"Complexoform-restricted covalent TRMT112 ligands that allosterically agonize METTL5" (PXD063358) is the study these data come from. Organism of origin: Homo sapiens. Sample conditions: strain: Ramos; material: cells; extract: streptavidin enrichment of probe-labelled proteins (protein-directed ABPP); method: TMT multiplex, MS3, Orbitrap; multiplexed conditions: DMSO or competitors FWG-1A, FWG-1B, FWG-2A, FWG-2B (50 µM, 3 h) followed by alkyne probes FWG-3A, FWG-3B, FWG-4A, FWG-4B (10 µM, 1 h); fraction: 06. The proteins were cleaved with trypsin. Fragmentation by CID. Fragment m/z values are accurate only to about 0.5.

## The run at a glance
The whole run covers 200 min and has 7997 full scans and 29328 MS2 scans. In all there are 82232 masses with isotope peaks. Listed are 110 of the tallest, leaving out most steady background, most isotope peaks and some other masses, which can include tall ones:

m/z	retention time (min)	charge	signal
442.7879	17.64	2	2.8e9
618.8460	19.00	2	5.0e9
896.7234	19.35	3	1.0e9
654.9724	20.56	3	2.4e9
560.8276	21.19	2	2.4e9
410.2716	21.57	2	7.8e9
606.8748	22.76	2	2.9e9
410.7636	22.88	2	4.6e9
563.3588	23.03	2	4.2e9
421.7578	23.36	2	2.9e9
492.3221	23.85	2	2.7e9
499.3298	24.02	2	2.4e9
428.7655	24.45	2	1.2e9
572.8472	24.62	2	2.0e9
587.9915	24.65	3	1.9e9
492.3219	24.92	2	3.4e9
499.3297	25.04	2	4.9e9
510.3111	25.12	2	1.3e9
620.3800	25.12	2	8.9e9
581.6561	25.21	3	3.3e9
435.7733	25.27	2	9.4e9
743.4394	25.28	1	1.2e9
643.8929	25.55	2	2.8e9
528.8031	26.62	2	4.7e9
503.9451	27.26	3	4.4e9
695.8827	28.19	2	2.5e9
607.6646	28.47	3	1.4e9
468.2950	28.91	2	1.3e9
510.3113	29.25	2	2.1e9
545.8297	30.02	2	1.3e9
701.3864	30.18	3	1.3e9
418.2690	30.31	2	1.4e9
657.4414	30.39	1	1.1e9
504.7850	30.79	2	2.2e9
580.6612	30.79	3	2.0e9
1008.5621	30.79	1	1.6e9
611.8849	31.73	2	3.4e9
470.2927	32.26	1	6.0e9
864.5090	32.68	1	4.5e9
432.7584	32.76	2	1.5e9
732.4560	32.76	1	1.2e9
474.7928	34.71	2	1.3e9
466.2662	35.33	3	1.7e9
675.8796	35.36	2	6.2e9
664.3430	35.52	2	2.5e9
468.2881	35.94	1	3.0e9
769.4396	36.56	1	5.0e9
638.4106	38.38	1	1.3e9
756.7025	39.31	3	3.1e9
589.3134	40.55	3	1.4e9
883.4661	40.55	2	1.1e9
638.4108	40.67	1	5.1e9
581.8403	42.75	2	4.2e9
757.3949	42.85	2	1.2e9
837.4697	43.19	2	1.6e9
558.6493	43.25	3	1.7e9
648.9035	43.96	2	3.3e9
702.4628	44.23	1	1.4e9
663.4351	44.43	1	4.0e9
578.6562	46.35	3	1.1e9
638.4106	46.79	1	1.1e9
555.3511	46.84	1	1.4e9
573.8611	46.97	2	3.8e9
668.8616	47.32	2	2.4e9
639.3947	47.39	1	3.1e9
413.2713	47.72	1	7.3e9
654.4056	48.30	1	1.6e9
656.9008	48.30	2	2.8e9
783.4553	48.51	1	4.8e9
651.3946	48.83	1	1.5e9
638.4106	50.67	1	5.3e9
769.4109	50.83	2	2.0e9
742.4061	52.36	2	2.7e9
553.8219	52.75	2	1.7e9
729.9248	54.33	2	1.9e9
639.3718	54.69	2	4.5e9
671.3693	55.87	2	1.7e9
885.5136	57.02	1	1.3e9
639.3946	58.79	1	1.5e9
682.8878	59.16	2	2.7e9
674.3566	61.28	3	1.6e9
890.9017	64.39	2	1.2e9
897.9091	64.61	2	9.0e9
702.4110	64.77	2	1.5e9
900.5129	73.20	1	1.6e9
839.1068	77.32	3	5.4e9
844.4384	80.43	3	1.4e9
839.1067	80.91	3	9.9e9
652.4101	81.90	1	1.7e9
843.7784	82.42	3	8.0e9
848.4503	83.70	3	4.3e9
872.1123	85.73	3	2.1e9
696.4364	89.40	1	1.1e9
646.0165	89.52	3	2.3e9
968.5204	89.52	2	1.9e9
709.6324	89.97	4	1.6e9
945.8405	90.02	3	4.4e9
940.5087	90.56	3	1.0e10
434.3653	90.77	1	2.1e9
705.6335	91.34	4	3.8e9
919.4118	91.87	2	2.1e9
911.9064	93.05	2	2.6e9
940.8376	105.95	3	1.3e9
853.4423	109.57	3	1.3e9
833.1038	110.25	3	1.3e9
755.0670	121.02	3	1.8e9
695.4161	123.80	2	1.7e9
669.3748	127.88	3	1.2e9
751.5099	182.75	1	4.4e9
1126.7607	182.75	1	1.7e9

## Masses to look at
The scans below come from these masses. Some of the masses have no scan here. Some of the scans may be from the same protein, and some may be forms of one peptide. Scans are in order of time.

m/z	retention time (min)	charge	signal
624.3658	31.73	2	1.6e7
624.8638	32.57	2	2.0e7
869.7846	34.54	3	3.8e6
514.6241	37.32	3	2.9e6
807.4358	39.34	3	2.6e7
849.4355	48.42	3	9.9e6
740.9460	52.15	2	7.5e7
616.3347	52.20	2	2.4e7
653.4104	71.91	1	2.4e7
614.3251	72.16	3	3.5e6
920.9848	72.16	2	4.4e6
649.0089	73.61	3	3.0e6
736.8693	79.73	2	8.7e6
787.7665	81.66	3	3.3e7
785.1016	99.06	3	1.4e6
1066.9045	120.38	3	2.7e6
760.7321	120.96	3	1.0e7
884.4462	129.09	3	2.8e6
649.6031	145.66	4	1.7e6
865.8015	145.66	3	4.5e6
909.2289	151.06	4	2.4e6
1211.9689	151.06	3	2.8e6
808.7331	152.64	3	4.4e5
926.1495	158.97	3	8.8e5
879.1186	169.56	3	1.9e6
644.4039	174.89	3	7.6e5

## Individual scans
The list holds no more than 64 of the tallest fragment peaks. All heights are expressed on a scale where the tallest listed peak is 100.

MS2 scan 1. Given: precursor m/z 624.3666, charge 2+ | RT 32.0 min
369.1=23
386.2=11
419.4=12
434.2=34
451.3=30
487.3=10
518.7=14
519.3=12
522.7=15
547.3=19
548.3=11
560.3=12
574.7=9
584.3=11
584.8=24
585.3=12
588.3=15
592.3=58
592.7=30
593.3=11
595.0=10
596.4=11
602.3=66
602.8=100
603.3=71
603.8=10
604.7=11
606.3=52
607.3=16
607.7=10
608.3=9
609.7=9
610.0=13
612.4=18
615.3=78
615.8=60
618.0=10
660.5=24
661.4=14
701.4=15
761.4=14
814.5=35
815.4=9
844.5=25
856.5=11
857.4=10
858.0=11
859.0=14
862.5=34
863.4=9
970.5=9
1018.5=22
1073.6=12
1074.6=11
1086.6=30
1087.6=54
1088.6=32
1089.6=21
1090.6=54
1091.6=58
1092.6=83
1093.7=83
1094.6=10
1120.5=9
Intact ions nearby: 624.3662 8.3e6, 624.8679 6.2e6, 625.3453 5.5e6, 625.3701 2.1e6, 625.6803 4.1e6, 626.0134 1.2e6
Fragment ions:
386.2 → y(3) +PNR
487.3 → y(4) +T
588.3 → y(5) +T
701.4 → y(6) +L
814.5 → y(7) +I
434.2 → b(1) +[TMTpro]-E
547.3 → b(2) +I
660.5 → b(3) +L
761.4 → b(4) +T
862.5 → b(5) +T
1073.6 → b(7) +PN
369.1 → y(3)-NH3
844.5 → b(5)-H2O
519.3 → a(2)
615.3 → p-H2O++
815.4 → y(7) 13C
863.4 → b(5) 13C
Sequence: [TMTpro]-EILTTPNR
Confidence in the match: confident, 99%
Source protein: Maternal embryonic leucine zipper kinase (MELK, Q14680)

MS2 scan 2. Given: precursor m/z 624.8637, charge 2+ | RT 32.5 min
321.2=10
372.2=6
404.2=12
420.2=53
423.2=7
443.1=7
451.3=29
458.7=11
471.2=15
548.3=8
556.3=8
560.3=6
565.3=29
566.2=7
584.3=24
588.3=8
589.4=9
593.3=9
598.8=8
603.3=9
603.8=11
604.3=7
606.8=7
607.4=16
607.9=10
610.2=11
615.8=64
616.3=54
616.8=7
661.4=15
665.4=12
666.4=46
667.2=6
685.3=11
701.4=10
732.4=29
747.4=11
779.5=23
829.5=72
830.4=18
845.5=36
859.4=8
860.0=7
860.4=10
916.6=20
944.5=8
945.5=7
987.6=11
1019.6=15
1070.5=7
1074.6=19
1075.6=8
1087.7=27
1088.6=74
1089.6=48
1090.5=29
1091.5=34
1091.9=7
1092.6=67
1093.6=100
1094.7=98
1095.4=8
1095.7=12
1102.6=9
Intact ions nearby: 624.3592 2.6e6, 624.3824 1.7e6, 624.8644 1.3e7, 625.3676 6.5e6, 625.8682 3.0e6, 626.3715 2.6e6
Fragment ions:
404.2 → y(4)
588.3 → y(6) +AI
701.4 → y(7) +L
829.5 → y(8) +Q
420.2 → b(1) +[TMTpro]-D
548.3 → b(2) +Q
661.4 → b(3) +L
732.4 → b(4) +A
845.5 → b(5) +I
916.6 → b(6) +A
987.6 → b(7) +A
1074.6 → b(8) +S
615.8 → p-H2O++
830.4 → y(8) 13C
1075.6 → b(8) 13C
Sequence: [TMTpro]-DQLAIAASR
Confidence in the match: confident, 99%
Source protein: Zinc fingers and homeoboxes protein 2 (ZHX2, Q9Y6X8)

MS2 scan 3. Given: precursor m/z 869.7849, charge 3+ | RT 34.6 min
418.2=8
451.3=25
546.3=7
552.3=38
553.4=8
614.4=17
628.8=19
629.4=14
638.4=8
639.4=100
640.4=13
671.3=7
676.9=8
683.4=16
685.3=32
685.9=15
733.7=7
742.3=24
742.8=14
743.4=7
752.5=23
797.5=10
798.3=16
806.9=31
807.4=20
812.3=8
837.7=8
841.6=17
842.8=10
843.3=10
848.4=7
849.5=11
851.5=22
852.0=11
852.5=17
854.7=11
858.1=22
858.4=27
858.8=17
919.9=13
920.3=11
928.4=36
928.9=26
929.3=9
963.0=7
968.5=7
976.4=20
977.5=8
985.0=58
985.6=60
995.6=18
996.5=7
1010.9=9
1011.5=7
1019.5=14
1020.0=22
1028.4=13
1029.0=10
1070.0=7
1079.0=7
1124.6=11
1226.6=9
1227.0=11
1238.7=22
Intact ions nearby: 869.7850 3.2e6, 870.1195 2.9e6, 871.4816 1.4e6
Fragment ions:
451.3 → y(1) +K[TMTpro]
552.3 → y(2) +T
639.4 → y(3) +S
752.5 → y(4) +L
995.6 → y(6) +EN
1124.6 → y(7) +E
1238.7 → y(8) +N
963.0 → y(14)++
418.2 → b(1) +[TMTpro]-I
546.3 → b(2) +Q
683.4 → b(3) +H
797.5 → b(4) +N
968.5 → b(6) +GN
628.8 → b(8)++ +C[Carbamidomethyl]Q
685.3 → b(9)++ +L
742.3 → b(10)++ +N
806.9 → b(11)++ +E
928.4 → b(13)++ +EN
985.0 → b(14)++ +L
1028.4 → b(15)++ +S
1079.0 → b(16)++ +T
849.5 → y(5)-NH3
1019.5 → b(15)-H2O++
1070.0 → b(16)-H2O++
553.4 → y(2) 13C
640.4 → y(3) 13C
996.5 → y(6) 13C
Sequence: [TMTpro]-IQHNGNC[Carbamidomethyl]QLNEENLSTK[TMTpro]
Confidence in the match: confident, 99%
Source protein: Splicing regulatory glutamine/lysine-rich protein 1 (SREK1, Q8WXA9)

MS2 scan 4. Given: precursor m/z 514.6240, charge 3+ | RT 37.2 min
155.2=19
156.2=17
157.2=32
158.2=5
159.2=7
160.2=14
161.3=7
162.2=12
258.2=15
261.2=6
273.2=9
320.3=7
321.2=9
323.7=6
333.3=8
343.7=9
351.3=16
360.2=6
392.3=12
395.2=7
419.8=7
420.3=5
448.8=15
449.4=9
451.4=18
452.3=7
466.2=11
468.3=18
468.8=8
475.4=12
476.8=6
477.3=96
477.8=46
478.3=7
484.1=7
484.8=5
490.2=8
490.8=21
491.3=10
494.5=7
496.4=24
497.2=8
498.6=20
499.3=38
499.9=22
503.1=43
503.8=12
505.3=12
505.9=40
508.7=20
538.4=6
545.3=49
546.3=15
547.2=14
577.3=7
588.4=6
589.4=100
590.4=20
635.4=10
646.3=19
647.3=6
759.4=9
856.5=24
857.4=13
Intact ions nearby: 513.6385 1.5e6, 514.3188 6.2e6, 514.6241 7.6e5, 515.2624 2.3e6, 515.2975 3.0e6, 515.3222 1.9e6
Fragment ions:
545.3 → y(5)
646.3 → y(6) +T
323.7 → y(6)++
759.4 → y(7) +L
856.5 → y(8) +P
477.3 → y(9)++ +P
475.4 → b(2) +[TMTpro]-VA
589.4 → b(3) +N
448.8 → b(6)++ +PPL
499.3 → b(7)++ +T
157.2 → y(1)-H2O
360.2 → y(3)-NH3
419.8 → y(8)-H2O++
273.2 → y(5)++ or y(2)-NH3
508.7 → p-H2O+++
546.3 → y(5) 13C
590.4 → b(3) 13C
647.3 → y(6) 13C
857.4 → y(8) 13C
Sequence: [TMTpro]-VANPPLTPASDR
Confidence in the match: confident, 99%
Source protein: Zinc fingers and homeoboxes protein 2 (ZHX2, Q9Y6X8)

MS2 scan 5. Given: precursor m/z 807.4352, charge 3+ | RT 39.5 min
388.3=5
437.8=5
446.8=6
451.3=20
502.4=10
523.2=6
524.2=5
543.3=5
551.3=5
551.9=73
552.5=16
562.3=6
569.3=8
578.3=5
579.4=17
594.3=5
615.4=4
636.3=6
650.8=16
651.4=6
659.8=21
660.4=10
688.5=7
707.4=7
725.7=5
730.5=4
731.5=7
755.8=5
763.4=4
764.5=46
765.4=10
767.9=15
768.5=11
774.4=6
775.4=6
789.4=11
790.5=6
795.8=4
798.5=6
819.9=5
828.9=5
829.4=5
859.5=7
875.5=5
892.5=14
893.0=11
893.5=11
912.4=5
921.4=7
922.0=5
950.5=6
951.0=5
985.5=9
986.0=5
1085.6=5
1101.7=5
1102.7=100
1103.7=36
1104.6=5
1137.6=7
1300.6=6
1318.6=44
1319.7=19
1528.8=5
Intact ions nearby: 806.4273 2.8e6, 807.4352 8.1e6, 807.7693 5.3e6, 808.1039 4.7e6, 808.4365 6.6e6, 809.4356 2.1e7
Fragment ions:
451.3 → y(1) +K[TMTpro]
579.4 → y(2) +Q
707.4 → y(3) +Q
764.5 → y(4) +G
892.5 → y(5) +Q
446.8 → y(5)++
1102.7 → y(7) +PI
551.9 → y(7)++
767.9 → y(8)++ +K[TMTpro]
893.0 → y(10)++ +YS
950.5 → y(11)++ +D
636.3 → b(5)
1318.6 → b(8) +YSK[TMTpro]
659.8 → b(8)++
1528.8 → b(10) +PI
828.9 → b(11)++ +Q
921.4 → b(13)++ +GQ
985.5 → b(14)++ +Q
562.3 → y(2)-NH3
875.5 → y(5)-NH3
1085.6 → y(7)-NH3
1300.6 → b(8)-H2O
650.8 → b(8)-H2O++
912.4 → b(13)-H2O++
765.4 → y(4) 13C
1103.7 → y(7) 13C
1319.7 → b(8) 13C
Sequence: IDEYDYSK[TMTpro]PIQGQQK[TMTpro]
Confidence in the match: confident, 99%
Source protein: Succinate dehydrogenase [ubiquinone] flavoprotein subunit, mitochondrial (SDHA, P31040)

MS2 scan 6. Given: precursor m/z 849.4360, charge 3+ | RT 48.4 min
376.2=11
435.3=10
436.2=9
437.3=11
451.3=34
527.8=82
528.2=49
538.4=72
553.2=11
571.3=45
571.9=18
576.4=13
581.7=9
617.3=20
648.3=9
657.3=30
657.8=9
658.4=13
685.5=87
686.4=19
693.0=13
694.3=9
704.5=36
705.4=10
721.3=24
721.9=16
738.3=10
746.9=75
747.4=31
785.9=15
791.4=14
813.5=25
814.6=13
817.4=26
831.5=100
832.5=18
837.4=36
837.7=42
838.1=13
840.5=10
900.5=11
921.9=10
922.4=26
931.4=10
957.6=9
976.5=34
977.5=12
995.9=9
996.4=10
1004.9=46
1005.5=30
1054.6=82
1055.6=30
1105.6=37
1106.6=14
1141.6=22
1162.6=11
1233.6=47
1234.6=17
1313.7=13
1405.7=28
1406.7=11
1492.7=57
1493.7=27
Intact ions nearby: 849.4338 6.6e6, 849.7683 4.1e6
Fragment ions:
451.3 → y(1) +K[TMTpro]
538.4 → y(2) +S
685.5 → y(3) +F
813.5 → y(4) +Q
900.5 → y(5) +S
957.6 → y(6) +G
1054.6 → y(7) +P
527.8 → y(7)++
1141.6 → y(8) +S
571.3 → y(8)++
1313.7 → y(10) +GD
657.3 → y(10)++
693.0 → y(11)++ +A
721.3 → y(12)++ +G
785.9 → y(13)++ +E
921.9 → y(16)++ +SGQ
376.2 → b(1) +[TMTpro]-A
576.4 → b(3) +SL
704.5 → b(4) +Q
791.4 → b(5) +S
976.5 → b(7) +GQ
1105.6 → b(8) +E
1162.6 → b(9) +G
1233.6 → b(10) +A
617.3 → b(10)++
1405.7 → b(12) +GD
1492.7 → b(13) +S
746.9 → b(13)++
931.4 → b(17)++
1004.9 → b(18)++ +F
648.3 → y(10)-H2O++
831.5 → b(6)-NH3
435.3 → a(2)
686.4 → y(3) 13C
705.4 → b(4) 13C
814.6 → y(4) 13C
832.5 → b(6)-NH3 13C
977.5 → b(7) 13C
1055.6 → y(7) 13C
1106.6 → b(8) 13C
1234.6 → b(10) 13C
1406.7 → b(12) 13C
1493.7 → b(13) 13C
Sequence: [TMTpro]-ASLQSGQEGAGDSPGSQFSK[TMTpro]
Confidence in the match: confident, 99%
Source protein: Forkhead box protein O1 (FOXO1, Q12778)

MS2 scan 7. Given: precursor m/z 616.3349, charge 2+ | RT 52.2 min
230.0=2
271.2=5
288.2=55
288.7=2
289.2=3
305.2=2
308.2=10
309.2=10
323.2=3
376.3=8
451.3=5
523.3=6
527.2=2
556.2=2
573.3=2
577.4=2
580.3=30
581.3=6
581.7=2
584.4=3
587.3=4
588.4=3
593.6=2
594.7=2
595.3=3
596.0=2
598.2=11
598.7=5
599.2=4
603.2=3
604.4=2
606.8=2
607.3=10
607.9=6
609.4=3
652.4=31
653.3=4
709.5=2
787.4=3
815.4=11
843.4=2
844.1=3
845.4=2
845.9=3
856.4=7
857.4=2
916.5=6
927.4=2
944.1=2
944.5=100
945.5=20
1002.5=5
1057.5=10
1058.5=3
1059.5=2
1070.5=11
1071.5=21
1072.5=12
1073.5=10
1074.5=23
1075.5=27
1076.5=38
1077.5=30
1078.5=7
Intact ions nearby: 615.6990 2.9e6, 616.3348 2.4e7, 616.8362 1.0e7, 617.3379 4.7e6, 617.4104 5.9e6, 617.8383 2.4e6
Fragment ions:
288.2 → y(2) +IR
580.3 → y(4) +YE
709.5 → y(5) +E
856.4 → y(6) +F
376.3 → b(1) +[TMTpro]-A
523.3 → b(2) +F
652.4 → b(3) +E
815.4 → b(4) +Y
944.5 → b(5) +E
1057.5 → b(6) +I
271.2 → y(2)-NH3
916.5 → a(5)
607.3 → p-H2O++
581.3 → y(4) 13C
653.3 → b(3) 13C
857.4 → y(6) 13C
945.5 → b(5) 13C
1058.5 → b(6) 13C
Sequence: [TMTpro]-AFEYEIR
Confidence in the match: confident, 99%
Source protein: Mitotic checkpoint serine/threonine-protein kinase BUB1 beta (BUB1B, O60566)

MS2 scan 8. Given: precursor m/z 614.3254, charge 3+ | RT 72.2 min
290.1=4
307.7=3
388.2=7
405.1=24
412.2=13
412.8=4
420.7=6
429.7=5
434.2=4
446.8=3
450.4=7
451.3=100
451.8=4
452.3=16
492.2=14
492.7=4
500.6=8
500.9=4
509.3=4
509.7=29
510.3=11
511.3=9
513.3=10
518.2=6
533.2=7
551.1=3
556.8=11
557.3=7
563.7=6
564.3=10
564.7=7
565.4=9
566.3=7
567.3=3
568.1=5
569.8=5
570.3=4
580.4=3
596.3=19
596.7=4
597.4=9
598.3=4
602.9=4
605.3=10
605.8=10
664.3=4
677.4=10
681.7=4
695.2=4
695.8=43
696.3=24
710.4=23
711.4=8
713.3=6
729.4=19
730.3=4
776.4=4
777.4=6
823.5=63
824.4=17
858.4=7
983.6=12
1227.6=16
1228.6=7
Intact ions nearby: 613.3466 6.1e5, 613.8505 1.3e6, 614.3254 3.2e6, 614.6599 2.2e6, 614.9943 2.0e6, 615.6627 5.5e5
Fragment ions:
451.3 → y(1) +K[TMTpro]
307.7 → y(2)++ +Y
729.4 → y(3) +D
858.4 → y(4) +E
429.7 → y(4)++
509.7 → y(5)++ +C[Carbamidomethyl]
710.4 → b(3) +[TMTpro]-EYL
823.5 → b(4) +I
412.2 → b(4)++
983.6 → b(5) +C[Carbamidomethyl]
492.2 → b(5)++
556.8 → b(6)++ +E
1227.6 → b(7) +D
695.8 → b(8)++ +Y
420.7 → y(4)-H2O++
605.3 → b(7)-H2O++
730.3 → y(3) 13C
824.4 → b(4) 13C
1228.6 → b(7) 13C
Sequence: [TMTpro]-EYLIC[Carbamidomethyl]EDYK[TMTpro]
Confidence in the match: confident, 99%
Source protein: Mitotic checkpoint serine/threonine-protein kinase BUB1 beta (BUB1B, O60566)

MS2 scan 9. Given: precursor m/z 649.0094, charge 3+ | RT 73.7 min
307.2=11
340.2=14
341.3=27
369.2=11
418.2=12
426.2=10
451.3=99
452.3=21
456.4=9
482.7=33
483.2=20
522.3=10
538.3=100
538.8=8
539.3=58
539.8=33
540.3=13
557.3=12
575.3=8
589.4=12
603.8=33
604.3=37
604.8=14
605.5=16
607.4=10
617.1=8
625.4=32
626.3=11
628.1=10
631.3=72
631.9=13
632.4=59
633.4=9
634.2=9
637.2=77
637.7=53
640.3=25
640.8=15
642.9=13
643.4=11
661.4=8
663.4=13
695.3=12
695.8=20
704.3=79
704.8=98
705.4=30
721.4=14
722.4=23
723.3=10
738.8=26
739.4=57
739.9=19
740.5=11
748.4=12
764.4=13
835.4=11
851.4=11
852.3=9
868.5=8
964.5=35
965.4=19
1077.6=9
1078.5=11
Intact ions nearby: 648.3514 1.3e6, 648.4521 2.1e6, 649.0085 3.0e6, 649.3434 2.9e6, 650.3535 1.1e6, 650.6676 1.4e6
Fragment ions:
451.3 → y(1) +K[TMTpro]
538.3 → y(2) +S
625.4 → y(3) +S
739.4 → y(4) +N
868.5 → y(5) +E
764.4 → b(4)
835.4 → b(5) +A
964.5 → b(6) +E
482.7 → b(6)++
1077.6 → b(7) +L
539.8 → b(7)++
604.3 → b(8)++ +E
704.8 → b(10)++ +NS
607.4 → y(3)-H2O
721.4 → y(4)-H2O
722.4 → y(4)-NH3
851.4 → y(5)-NH3
452.3 → y(1) 13C
626.3 → y(3) 13C
723.3 → y(4)-NH3 13C
965.4 → b(6) 13C
Sequence: [TMTpro]-DSWAAELENSSK[TMTpro]
Confidence in the match: confident, 99%
Source protein: Zinc fingers and homeoboxes protein 2 (ZHX2, Q9Y6X8)

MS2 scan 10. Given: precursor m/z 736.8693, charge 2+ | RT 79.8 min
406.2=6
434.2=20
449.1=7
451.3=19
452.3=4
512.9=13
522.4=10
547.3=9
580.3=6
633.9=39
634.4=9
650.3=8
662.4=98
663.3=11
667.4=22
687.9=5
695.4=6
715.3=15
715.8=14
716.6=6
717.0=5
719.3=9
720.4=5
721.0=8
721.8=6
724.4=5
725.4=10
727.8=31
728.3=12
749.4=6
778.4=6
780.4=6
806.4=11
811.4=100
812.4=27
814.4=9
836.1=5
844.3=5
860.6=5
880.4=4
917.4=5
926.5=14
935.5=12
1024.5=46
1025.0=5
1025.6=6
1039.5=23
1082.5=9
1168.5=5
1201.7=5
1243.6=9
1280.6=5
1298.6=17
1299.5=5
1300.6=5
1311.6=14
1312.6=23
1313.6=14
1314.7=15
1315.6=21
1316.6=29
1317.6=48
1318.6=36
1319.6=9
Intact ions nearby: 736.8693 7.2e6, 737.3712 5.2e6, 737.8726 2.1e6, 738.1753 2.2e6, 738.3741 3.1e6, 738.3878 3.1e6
Fragment ions:
724.4 → y(5)
811.4 → y(6) +S
926.5 → y(7) +D
1039.5 → y(8) +I
434.2 → b(1) +[TMTpro]-E
547.3 → b(2) +I
662.4 → b(3) +D
749.4 → b(4) +S
935.5 → b(5) +W
1082.5 → b(6) +F
1298.6 → b(8) +SE
917.4 → b(5)-H2O
1280.6 → b(8)-H2O
634.4 → a(3)
727.8 → p-H2O++
663.3 → b(3) 13C
812.4 → y(6) 13C
1299.5 → b(8) 13C
Sequence: [TMTpro]-EIDSWFSER
Confidence in the match: confident, 99%
Source protein: Zinc fingers and homeoboxes protein 2 (ZHX2, Q9Y6X8) (or a close relative)

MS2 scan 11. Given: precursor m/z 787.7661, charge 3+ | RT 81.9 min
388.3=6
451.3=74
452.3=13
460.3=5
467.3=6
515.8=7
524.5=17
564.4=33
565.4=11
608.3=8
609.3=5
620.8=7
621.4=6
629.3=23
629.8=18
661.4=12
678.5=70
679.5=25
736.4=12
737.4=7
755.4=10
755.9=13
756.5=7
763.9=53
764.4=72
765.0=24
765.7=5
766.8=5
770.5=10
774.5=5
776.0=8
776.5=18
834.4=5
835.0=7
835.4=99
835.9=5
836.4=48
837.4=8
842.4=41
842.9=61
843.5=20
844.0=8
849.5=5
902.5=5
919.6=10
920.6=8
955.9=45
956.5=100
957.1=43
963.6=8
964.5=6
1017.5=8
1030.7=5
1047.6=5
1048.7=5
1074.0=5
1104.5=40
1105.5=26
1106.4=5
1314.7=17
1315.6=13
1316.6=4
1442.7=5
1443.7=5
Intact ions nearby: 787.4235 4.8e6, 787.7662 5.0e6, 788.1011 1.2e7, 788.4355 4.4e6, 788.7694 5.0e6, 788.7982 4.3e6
Fragment ions:
451.3 → y(1) +K[TMTpro]
564.4 → y(2) +L
678.5 → y(3) +N
919.6 → y(5) +QL
460.3 → y(5)++
1047.6 → y(6) +Q
524.5 → y(6)++
629.3 → y(8)++ +PI
763.9 → y(11)++ +PGD
764.4 → b(4)
835.4 → b(5) +A
1104.5 → b(8) +PGD
1314.7 → b(10) +PI
1442.7 → b(11) +Q
842.9 → b(13)++ +QL
956.5 → b(15)++ +NL
661.4 → y(3)-NH3
774.5 → y(4)-NH3
902.5 → y(5)-NH3
1030.7 → y(6)-NH3
736.4 → a(4)
755.4 → y(11)-NH3++ or y(11)-H2O++
452.3 → y(1) 13C
565.4 → y(2) 13C
679.5 → y(3) 13C
1048.7 → y(6) 13C
1105.5 → b(8) 13C
1315.6 → b(10) 13C
1443.7 → b(11) 13C
Sequence: [TMTpro]-SQDEAPGDPIQQLNLK[TMTpro]
Confidence in the match: confident, 99%
Source protein: Fermitin family homolog 3 (FERMT3, Q86UX7)

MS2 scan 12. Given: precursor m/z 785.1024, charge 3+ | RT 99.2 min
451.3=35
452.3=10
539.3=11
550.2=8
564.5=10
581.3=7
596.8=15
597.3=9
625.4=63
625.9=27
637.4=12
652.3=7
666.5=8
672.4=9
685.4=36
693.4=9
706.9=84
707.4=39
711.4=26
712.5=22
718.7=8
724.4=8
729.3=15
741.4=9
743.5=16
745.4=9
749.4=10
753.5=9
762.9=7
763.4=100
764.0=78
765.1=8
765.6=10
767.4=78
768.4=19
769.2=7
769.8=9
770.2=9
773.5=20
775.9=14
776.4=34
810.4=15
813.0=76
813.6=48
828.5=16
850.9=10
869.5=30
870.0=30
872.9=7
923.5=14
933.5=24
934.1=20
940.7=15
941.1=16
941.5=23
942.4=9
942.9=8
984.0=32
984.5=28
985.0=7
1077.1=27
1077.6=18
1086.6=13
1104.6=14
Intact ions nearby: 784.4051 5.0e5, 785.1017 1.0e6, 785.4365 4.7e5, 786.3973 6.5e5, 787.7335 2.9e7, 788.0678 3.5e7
Fragment ions:
1077.6 → y(6)
625.4 → y(8)++ +GD
706.9 → y(9)++ +Y
763.4 → y(10)++ +L
813.0 → y(11)++ +V
870.0 → y(12)++ +L
933.5 → y(13)++ +Q
984.0 → y(14)++ +T
1077.1 → y(16)++ +GE
718.7 → y(16)+++
729.3 → b(7)
828.5 → b(8) +V
941.5 → b(9) +L
1104.6 → b(10) +Y
581.3 → b(11)++ +G
711.4 → b(7)-H2O
810.4 → b(8)-H2O
942.4 → b(9) 13C
Sequence: SLGETQLVLYGDVEELK[TMTpro]R
Confidence in the match: confident, 99%
Source protein: Cytoskeleton-associated protein 4 (CKAP4, Q07065)

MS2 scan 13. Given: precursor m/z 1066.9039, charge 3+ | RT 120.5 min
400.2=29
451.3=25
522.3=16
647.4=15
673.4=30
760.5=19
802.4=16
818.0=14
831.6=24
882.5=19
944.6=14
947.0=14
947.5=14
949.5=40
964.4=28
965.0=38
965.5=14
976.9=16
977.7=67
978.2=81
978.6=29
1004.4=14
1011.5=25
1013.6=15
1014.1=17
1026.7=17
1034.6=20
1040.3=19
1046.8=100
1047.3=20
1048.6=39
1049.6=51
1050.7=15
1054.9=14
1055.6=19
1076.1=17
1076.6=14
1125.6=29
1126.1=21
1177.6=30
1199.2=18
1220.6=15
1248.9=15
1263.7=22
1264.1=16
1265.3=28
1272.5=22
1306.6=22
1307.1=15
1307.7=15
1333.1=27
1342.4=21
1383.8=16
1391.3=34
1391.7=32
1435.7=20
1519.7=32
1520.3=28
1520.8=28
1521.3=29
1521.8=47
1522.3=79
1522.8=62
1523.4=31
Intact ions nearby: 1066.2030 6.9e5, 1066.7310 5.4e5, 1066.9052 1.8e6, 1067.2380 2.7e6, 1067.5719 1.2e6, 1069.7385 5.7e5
Fragment ions:
400.2 → y(3) +PQR
673.4 → y(6) +SSV
802.4 → y(7) +E
949.5 → y(8) +F
1048.6 → y(9) +V
1177.6 → y(10) +E
1306.6 → y(11) +E
1435.7 → y(12) +E
1333.1 → y(20)++
1383.8 → y(21)++ +T
647.4 → b(3) +[TMTpro]-QTL
760.5 → b(4) +L
831.6 → b(5) +A
944.6 → b(6) +L
818.0 → b(9)++ +EK[TMTpro]E
882.5 → b(10)++ +E
947.0 → b(11)++ +E
1011.5 → b(12)++ +E
1076.1 → b(13)++ +E
1125.6 → b(14)++ +V
1199.2 → b(15)++ +F
1263.7 → b(16)++ +E
1307.1 → b(17)++ +S
1391.3 → b(19)-H2O++
Sequence: [TMTpro]-QTLLALEK[TMTpro]EEEEEVFESSVPQR
Confidence in the match: confident, 99%
Source protein: Mitotic checkpoint serine/threonine-protein kinase BUB1 beta (BUB1B, O60566)

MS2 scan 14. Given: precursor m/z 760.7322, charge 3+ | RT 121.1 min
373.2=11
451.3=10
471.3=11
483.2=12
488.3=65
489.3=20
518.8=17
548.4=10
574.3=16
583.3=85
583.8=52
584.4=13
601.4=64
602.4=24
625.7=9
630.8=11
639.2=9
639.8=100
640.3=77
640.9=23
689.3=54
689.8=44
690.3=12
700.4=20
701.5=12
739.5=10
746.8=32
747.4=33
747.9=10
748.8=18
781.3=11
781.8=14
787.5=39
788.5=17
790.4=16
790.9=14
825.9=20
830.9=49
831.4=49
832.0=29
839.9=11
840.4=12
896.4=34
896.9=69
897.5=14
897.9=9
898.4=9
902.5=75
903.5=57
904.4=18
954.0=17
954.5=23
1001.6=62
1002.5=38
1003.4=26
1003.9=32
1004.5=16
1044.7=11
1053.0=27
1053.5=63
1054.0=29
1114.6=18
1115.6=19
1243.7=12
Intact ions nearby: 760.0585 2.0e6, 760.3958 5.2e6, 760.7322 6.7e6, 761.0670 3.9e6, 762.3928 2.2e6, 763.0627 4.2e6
Fragment ions: none made
Sequence: unidentified

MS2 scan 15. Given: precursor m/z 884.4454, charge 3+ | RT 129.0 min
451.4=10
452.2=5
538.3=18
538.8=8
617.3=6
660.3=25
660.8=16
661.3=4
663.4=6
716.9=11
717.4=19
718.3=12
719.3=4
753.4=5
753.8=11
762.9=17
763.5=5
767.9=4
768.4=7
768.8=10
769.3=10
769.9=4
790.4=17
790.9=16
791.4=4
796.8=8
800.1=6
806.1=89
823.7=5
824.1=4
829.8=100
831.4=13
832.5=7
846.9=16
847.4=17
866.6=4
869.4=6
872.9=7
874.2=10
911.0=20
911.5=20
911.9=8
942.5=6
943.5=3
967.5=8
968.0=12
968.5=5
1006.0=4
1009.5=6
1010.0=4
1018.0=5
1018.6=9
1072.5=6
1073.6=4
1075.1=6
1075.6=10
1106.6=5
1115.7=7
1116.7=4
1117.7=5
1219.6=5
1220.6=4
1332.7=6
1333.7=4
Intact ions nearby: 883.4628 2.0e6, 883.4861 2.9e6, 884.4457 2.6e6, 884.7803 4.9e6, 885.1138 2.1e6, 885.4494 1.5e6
Fragment ions:
617.3 → y(6)
831.4 → y(8) +LT
1072.5 → y(10) +LQ
1219.6 → y(11) +F
1332.7 → y(12) +L
847.4 → b(5)
1075.6 → b(7) +LD
538.3 → b(7)++
660.3 → b(9)++ +ED
716.9 → b(10)++ +L
790.4 → b(11)++ +F
911.5 → b(13)++ +LQ
1018.0 → b(15)++ +LT
1075.1 → b(17)++ +GG
762.9 → b(18)+++ +H
806.1 → b(19)+++ +E
829.8 → b(20)+++ +A
967.5 → y(17)++ or b(14)++
832.5 → y(8) 13C
1073.6 → y(10) 13C
1220.6 → y(11) 13C
1333.7 → y(12) 13C
Sequence: [TMTpro]-ARGEELDEDLFLQLTGGHEAF
Confidence in the match: confident, 99%
Source protein: Fermitin family homolog 3 (FERMT3, Q86UX7)

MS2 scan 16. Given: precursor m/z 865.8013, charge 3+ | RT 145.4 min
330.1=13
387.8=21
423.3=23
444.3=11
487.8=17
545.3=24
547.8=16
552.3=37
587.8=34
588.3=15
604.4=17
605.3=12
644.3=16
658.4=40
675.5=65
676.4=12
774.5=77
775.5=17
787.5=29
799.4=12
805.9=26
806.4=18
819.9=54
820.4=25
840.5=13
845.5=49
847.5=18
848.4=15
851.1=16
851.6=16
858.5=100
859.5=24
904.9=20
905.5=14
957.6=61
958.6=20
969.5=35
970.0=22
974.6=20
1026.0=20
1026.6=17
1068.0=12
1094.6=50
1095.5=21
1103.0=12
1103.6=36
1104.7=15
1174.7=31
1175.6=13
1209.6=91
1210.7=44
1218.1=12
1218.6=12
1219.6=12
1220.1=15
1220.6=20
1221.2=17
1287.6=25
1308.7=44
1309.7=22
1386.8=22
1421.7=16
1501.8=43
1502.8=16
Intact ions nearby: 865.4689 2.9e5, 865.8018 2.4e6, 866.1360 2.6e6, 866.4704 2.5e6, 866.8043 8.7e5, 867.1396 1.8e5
Fragment ions:
444.3 → y(4)
545.3 → y(5) +T
658.4 → y(6) +L
787.5 → y(7) +E
858.5 → y(8) +A
957.6 → y(9) +V
1094.6 → y(10) +H
547.8 → y(10)++
1209.6 → y(11) +D
1308.7 → y(12) +V
1421.7 → y(13) +L
604.4 → b(3) +[TMTpro]-EGL
675.5 → b(4) +A
774.5 → b(5) +V
845.5 → b(6) +A
974.6 → b(7) +E
1103.6 → b(8) +E
552.3 → b(8)++
1174.7 → b(9) +A
587.8 → b(9)++
1287.6 → b(10) +L
1386.8 → b(11) +V
1501.8 → b(12) +D
819.9 → b(13)++ +H
904.9 → b(15)++ +VA
969.5 → b(16)++ +E
1026.0 → b(17)++ +L
840.5 → y(8)-H2O
676.4 → b(4) 13C
775.5 → b(5) 13C
859.5 → y(8) 13C
958.6 → y(9) 13C
1095.5 → y(10) 13C
1104.7 → b(8) 13C
1175.6 → b(9) 13C
1210.7 → y(11) 13C
1309.7 → y(12) 13C
1502.8 → b(12) 13C
Sequence: [TMTpro]-EGLAVAEEALVDHVAELTATPR
Confidence in the match: confident, 99%
Source protein: Unconventional myosin-Ig (MYO1G, B0I1T2)

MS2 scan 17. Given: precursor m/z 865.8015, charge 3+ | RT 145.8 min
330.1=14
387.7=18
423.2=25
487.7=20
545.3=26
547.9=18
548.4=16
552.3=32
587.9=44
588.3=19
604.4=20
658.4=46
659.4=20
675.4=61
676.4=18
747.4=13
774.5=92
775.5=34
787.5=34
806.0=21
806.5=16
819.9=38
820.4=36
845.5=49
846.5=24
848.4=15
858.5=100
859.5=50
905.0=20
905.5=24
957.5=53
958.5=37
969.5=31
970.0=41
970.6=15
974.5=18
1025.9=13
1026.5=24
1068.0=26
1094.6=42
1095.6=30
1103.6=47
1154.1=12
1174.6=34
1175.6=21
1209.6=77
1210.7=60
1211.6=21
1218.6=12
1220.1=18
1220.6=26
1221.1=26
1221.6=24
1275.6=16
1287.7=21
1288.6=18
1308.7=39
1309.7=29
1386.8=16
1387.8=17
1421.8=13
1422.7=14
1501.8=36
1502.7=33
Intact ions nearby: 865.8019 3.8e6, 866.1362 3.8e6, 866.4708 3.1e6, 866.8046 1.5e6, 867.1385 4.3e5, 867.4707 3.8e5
The same precursor as scan 16 and at about the same time. Shared peaks include scan 16's y(7), y(8), y(9), y(10), y(10)++, y(11), y(12) and y(13).
Fragment ions:
545.3 → y(5)
658.4 → y(6) +L
787.5 → y(7) +E
858.5 → y(8) +A
957.5 → y(9) +V
1094.6 → y(10) +H
547.9 → y(10)++
1209.6 → y(11) +D
1308.7 → y(12) +V
1421.8 → y(13) +L
604.4 → b(3) +[TMTpro]-EGL
675.4 → b(4) +A
774.5 → b(5) +V
387.7 → b(5)++
845.5 → b(6) +A
423.2 → b(6)++
974.5 → b(7) +E
1103.6 → b(8) +E
1174.6 → b(9) +A
1287.7 → b(10) +L
1386.8 → b(11) +V
1501.8 → b(12) +D
819.9 → b(13)++ +H
905.5 → b(15)++ +VA
970.0 → b(16)++ +E
1026.5 → b(17)++ +L
659.4 → y(6) 13C
676.4 → b(4) 13C
775.5 → b(5) 13C
846.5 → b(6) 13C
859.5 → y(8) 13C
958.5 → y(9) 13C
1095.6 → y(10) 13C
1175.6 → b(9) 13C
1210.7 → y(11) 13C
1288.6 → b(10) 13C
1309.7 → y(12) 13C
1387.8 → b(11) 13C
1422.7 → y(13) 13C
1502.7 → b(12) 13C
Sequence: [TMTpro]-EGLAVAEEALVDHVAELTATPR
Confidence in the match: confident, 99%
Source protein: Unconventional myosin-Ig (MYO1G, B0I1T2)

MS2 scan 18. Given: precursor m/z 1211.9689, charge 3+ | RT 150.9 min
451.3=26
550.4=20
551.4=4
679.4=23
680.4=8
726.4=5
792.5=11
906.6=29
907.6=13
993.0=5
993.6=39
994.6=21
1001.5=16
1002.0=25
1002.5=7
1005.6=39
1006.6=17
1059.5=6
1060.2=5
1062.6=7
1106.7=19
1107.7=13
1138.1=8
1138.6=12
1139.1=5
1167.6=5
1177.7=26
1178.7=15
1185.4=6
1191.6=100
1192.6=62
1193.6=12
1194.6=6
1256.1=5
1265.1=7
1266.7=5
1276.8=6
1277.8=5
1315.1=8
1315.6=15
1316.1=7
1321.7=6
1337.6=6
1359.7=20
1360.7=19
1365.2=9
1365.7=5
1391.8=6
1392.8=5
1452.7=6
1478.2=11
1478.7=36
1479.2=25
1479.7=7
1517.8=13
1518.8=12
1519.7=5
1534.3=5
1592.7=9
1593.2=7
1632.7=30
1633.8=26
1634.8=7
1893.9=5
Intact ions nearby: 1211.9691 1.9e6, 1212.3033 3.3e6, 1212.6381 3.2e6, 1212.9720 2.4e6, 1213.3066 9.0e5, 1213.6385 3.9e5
Fragment ions:
451.3 → y(1) +K[TMTpro]
550.4 → y(2) +V
679.4 → y(3) +E
792.5 → y(4) +L
906.6 → y(5) +N
993.6 → y(6) +S
1106.7 → y(7) +L
1177.7 → y(8) +A
1276.8 → y(9) +V
1391.8 → y(10) +D
1002.0 → y(16)++
1059.5 → y(17)++ +D
1138.6 → y(19)++ +GT
1315.6 → y(23)++
1005.6 → b(7)
1062.6 → b(8) +G
1191.6 → b(9) +E
1359.7 → b(11) +PA
1517.8 → b(13) +GT
1632.7 → b(14) +D
1265.1 → b(23)++
1321.7 → b(24)++ +L
1478.7 → b(27)++ +SNL
1592.7 → b(29)++ +EV
1365.2 → b(25)++ or y(24)++
551.4 → y(2) 13C
680.4 → y(3) 13C
907.6 → y(5) 13C
994.6 → y(6) 13C
1006.6 → b(7) 13C
1107.7 → y(7) 13C
1178.7 → y(8) 13C
1192.6 → b(9) 13C
1360.7 → b(11) 13C
1392.8 → y(10) 13C
1518.8 → b(13) 13C
1633.8 → b(14) 13C
Sequence: [TMTpro]-LSQSGEVGEPAGTDPGLDDLDVALSNLEVK[TMTpro]
Confidence in the match: confident, 99%
Source protein: Fermitin family homolog 3 (FERMT3, Q86UX7)

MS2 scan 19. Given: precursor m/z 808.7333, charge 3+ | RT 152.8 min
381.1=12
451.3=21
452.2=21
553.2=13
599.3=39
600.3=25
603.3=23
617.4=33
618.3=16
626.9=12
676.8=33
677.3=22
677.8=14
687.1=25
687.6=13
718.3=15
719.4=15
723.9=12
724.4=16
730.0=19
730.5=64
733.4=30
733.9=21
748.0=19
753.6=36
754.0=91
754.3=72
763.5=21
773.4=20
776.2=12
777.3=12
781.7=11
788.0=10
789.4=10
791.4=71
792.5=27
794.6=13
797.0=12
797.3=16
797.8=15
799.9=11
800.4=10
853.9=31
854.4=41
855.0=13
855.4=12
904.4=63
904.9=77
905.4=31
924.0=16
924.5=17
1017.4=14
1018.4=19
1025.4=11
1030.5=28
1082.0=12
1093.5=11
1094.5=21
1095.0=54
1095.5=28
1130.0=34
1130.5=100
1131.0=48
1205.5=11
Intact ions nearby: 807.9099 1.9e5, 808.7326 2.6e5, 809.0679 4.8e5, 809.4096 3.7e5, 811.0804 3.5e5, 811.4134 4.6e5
Compared with scan 15, the neutral mass is about 227.14 Da lighter. The peaks in common include scan 15's y(6). Moved by the same mass, divided by the ion's charge: that scan's b(11)++ to 676.8 (b(9)++ here), b(15)++ to 904.9 (b(13)++ here).
Fragment ions:
617.4 → y(6)
718.3 → y(7) +T
1205.5 → b(8)
676.8 → b(9)++ +F
797.3 → b(11)++ +LQ
854.4 → b(12)++ +L
904.9 → b(13)++ +T
1030.5 → b(16)++ +GGH
1095.0 → b(17)++ +E
1130.5 → b(18)++ +A
724.4 → y(13)++ or b(10)-H2O++
733.4 → b(4) or b(10)++
618.3 → y(6) 13C
Sequence: [TMTpro]-GEELDEDLFLQLTGGHEAF
Confidence in the match: probable, 90%
Source protein: Fermitin family homolog 3 (FERMT3, Q86UX7)

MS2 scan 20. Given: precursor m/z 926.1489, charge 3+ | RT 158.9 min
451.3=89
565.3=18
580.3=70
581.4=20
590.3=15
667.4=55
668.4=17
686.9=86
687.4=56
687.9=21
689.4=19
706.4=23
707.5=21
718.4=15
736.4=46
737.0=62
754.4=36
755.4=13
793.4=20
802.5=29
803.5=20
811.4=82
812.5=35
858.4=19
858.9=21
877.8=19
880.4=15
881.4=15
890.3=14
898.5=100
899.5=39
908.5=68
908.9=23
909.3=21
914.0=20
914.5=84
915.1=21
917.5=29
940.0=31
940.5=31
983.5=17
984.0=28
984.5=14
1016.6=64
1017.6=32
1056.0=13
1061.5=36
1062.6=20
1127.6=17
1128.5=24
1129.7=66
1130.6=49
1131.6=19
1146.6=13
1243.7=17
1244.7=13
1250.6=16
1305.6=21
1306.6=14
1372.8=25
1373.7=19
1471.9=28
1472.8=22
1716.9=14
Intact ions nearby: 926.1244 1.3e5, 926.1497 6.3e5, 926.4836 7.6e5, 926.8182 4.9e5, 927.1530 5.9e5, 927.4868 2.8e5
Fragment ions:
451.3 → y(1) +K[TMTpro]
580.3 → y(2) +E
667.4 → y(3) +S
754.4 → y(4) +S
811.4 → y(5) +G
898.5 → y(6) +S
1061.5 → y(7) +Y
1305.6 → y(9) +DE
590.3 → b(3) +[TMTpro]-VAD
689.4 → b(4) +V
802.5 → b(5) +L
917.5 → b(6) +D
1016.6 → b(7) +V
1129.7 → b(8) +L
565.3 → b(8)++
1243.7 → b(9) +N
1372.8 → b(10) +E
686.9 → b(10)++
1471.9 → b(11) +V
736.4 → b(11)++
858.9 → b(13)++ +DE
940.5 → b(14)++ +Y
984.0 → b(15)++ +S
793.4 → y(5)-H2O
880.4 → y(6)-H2O
881.4 → y(6)-NH3 or y(13)++
581.4 → y(2) 13C
668.4 → y(3) 13C
755.4 → y(4) 13C
812.5 → y(5) 13C
899.5 → y(6) 13C
1017.6 → b(7) 13C
1062.6 → y(7) 13C
1130.6 → b(8) 13C
1244.7 → b(9) 13C
1306.6 → y(9) 13C
1373.7 → b(10) 13C
1472.8 → b(11) 13C
Sequence: [TMTpro]-VADVLDVLNEVDEYSGSSEK[TMTpro]
Confidence in the match: confident, 99%
Source protein: Breast cancer type 1 susceptibility protein (BRCA1, P38398)

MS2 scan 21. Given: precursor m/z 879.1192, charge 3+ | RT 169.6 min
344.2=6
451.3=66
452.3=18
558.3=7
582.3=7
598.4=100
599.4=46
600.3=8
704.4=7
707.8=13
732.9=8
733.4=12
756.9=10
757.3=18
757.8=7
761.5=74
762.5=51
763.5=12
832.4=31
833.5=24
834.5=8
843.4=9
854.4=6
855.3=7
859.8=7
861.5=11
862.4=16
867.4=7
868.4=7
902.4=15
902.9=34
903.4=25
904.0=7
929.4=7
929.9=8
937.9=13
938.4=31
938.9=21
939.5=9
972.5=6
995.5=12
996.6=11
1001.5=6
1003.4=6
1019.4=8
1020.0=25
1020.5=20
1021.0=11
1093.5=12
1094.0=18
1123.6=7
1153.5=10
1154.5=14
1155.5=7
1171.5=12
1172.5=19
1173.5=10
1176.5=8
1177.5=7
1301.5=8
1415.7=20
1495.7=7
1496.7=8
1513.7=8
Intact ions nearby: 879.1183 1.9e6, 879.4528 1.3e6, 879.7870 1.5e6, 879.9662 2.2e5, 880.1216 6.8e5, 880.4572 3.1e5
Fragment ions:
451.3 → y(1) +K[TMTpro]
598.4 → y(2) +F
761.5 → y(3) +Y
832.4 → y(4) +A
995.5 → y(5) +Y
1123.6 → y(6) +Q
733.4 → y(9)++ +ELV
1001.5 → b(9)
1171.5 → b(11) +AV
707.8 → b(13)++ +EL
757.3 → b(14)++ +V
902.9 → b(16)++ +QY
938.4 → b(17)++ +A
1020.0 → b(18)++ +Y
1093.5 → b(19)++ +F
854.4 → b(8)-H2O
855.3 → b(8)-NH3
1153.5 → b(11)-H2O
1154.5 → b(11)-NH3
1495.7 → b(14)-NH3
452.3 → y(1) 13C
599.4 → y(2) 13C
1155.5 → b(11)-NH3 13C
1496.7 → b(14)-NH3 13C
Sequence: TVDLQDAEEAVELVQYAYFK[TMTpro]
Confidence in the match: probable, 90%
Source protein: DNA replication licensing factor MCM3 (MCM3, P25205)

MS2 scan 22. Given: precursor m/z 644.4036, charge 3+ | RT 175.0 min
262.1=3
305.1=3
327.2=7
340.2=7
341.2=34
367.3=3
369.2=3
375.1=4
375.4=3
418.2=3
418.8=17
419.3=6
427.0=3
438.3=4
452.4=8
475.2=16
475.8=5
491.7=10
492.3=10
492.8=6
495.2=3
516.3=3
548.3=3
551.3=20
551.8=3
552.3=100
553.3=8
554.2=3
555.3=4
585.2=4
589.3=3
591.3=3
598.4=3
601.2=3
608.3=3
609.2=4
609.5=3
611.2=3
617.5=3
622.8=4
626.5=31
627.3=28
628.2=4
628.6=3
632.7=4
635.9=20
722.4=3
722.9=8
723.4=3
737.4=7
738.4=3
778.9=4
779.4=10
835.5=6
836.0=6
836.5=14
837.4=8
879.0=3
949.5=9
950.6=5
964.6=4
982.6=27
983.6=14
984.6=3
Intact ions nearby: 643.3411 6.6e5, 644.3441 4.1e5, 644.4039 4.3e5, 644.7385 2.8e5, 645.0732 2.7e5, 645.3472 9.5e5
Fragment ions:
262.1 → y(2) +SR
375.1 → y(3) +L
982.6 → y(9)
492.3 → y(9)++
548.3 → y(10)++ +I
737.4 → b(4)
836.5 → b(5) +V
418.8 → b(5)++
949.5 → b(6) +I
722.9 → b(11)++
779.4 → b(12)++ +L
738.4 → b(4) 13C
837.4 → b(5) 13C
950.6 → b(6) 13C
983.6 → y(9) 13C
Sequence: [TMTpro]-TLAFVIPVVQALLSR
Confidence in the match: probable, 90%
Source protein: ATP-dependent RNA helicase DDX51 (DDX51, Q8N8A6)

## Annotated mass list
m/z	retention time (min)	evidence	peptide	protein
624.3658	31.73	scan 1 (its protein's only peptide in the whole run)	[TMTpro]-EILTTPNR	MELK (rests on one peptide)
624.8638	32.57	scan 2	[TMTpro]-DQLAIAASR	ZHX2
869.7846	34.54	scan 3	[TMTpro]-IQHNGNC[Carbamidomethyl]QLNEENLSTK[TMTpro]	SREK1
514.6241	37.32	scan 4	[TMTpro]-VANPPLTPASDR	ZHX2
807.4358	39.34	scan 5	IDEYDYSK[TMTpro]PIQGQQK[TMTpro]	SDHA
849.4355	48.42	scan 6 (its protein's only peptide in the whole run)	[TMTpro]-ASLQSGQEGAGDSPGSQFSK[TMTpro]	FOXO1 (rests on one peptide)
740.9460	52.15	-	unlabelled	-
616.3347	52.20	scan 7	[TMTpro]-AFEYEIR	BUB1B
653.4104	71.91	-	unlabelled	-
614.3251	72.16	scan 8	[TMTpro]-EYLIC[Carbamidomethyl]EDYK[TMTpro]	BUB1B
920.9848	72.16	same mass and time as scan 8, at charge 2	[TMTpro]-EYLIC[Carbamidomethyl]EDYK[TMTpro]	BUB1B
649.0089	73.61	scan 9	[TMTpro]-DSWAAELENSSK[TMTpro]	ZHX2
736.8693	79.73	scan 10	[TMTpro]-EIDSWFSER	ZHX2 (or a close relative)
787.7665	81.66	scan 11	[TMTpro]-SQDEAPGDPIQQLNLK[TMTpro]	FERMT3
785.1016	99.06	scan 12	SLGETQLVLYGDVEELK[TMTpro]R	CKAP4
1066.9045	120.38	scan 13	[TMTpro]-QTLLALEK[TMTpro]EEEEEVFESSVPQR	BUB1B
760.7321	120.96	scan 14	unlabelled	-
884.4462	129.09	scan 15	[TMTpro]-ARGEELDEDLFLQLTGGHEAF	FERMT3
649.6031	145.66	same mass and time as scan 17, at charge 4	[TMTpro]-EGLAVAEEALVDHVAELTATPR	MYO1G
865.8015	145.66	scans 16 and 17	[TMTpro]-EGLAVAEEALVDHVAELTATPR	MYO1G
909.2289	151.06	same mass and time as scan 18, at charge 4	[TMTpro]-LSQSGEVGEPAGTDPGLDDLDVALSNLEVK[TMTpro]	FERMT3
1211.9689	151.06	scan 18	[TMTpro]-LSQSGEVGEPAGTDPGLDDLDVALSNLEVK[TMTpro]	FERMT3
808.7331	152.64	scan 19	[TMTpro]-GEELDEDLFLQLTGGHEAF	FERMT3
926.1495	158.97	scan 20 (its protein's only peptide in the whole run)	[TMTpro]-VADVLDVLNEVDEYSGSSEK[TMTpro]	BRCA1 (rests on one peptide)
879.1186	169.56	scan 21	TVDLQDAEEAVELVQYAYFK[TMTpro]	MCM3
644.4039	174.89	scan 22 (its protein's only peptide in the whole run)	[TMTpro]-TLAFVIPVVQALLSR	DDX51 (rests on one peptide)

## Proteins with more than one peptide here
- Scans 2, 4, 9 and 10: 4 peptides of Zinc fingers and homeoboxes protein 2 (ZHX2, Q9Y6X8). These scans cover residues 45-56, 433-444, 509-517 and 572-580 of its 837 residues. 1 of the peptides could also come from a close relative.
- Scans 7, 8 and 13: 3 peptides of Mitotic checkpoint serine/threonine-protein kinase BUB1 beta (BUB1B, O60566). These scans cover residues 61-67, 203-224 and 771-779 of its 1050 residues.
- Scans 11, 15, 18 and 19: 4 peptides of Fermitin family homolog 3 (FERMT3, Q86UX7). These scans cover residues 304-333, 390-405 and 647-667 of its 667 residues.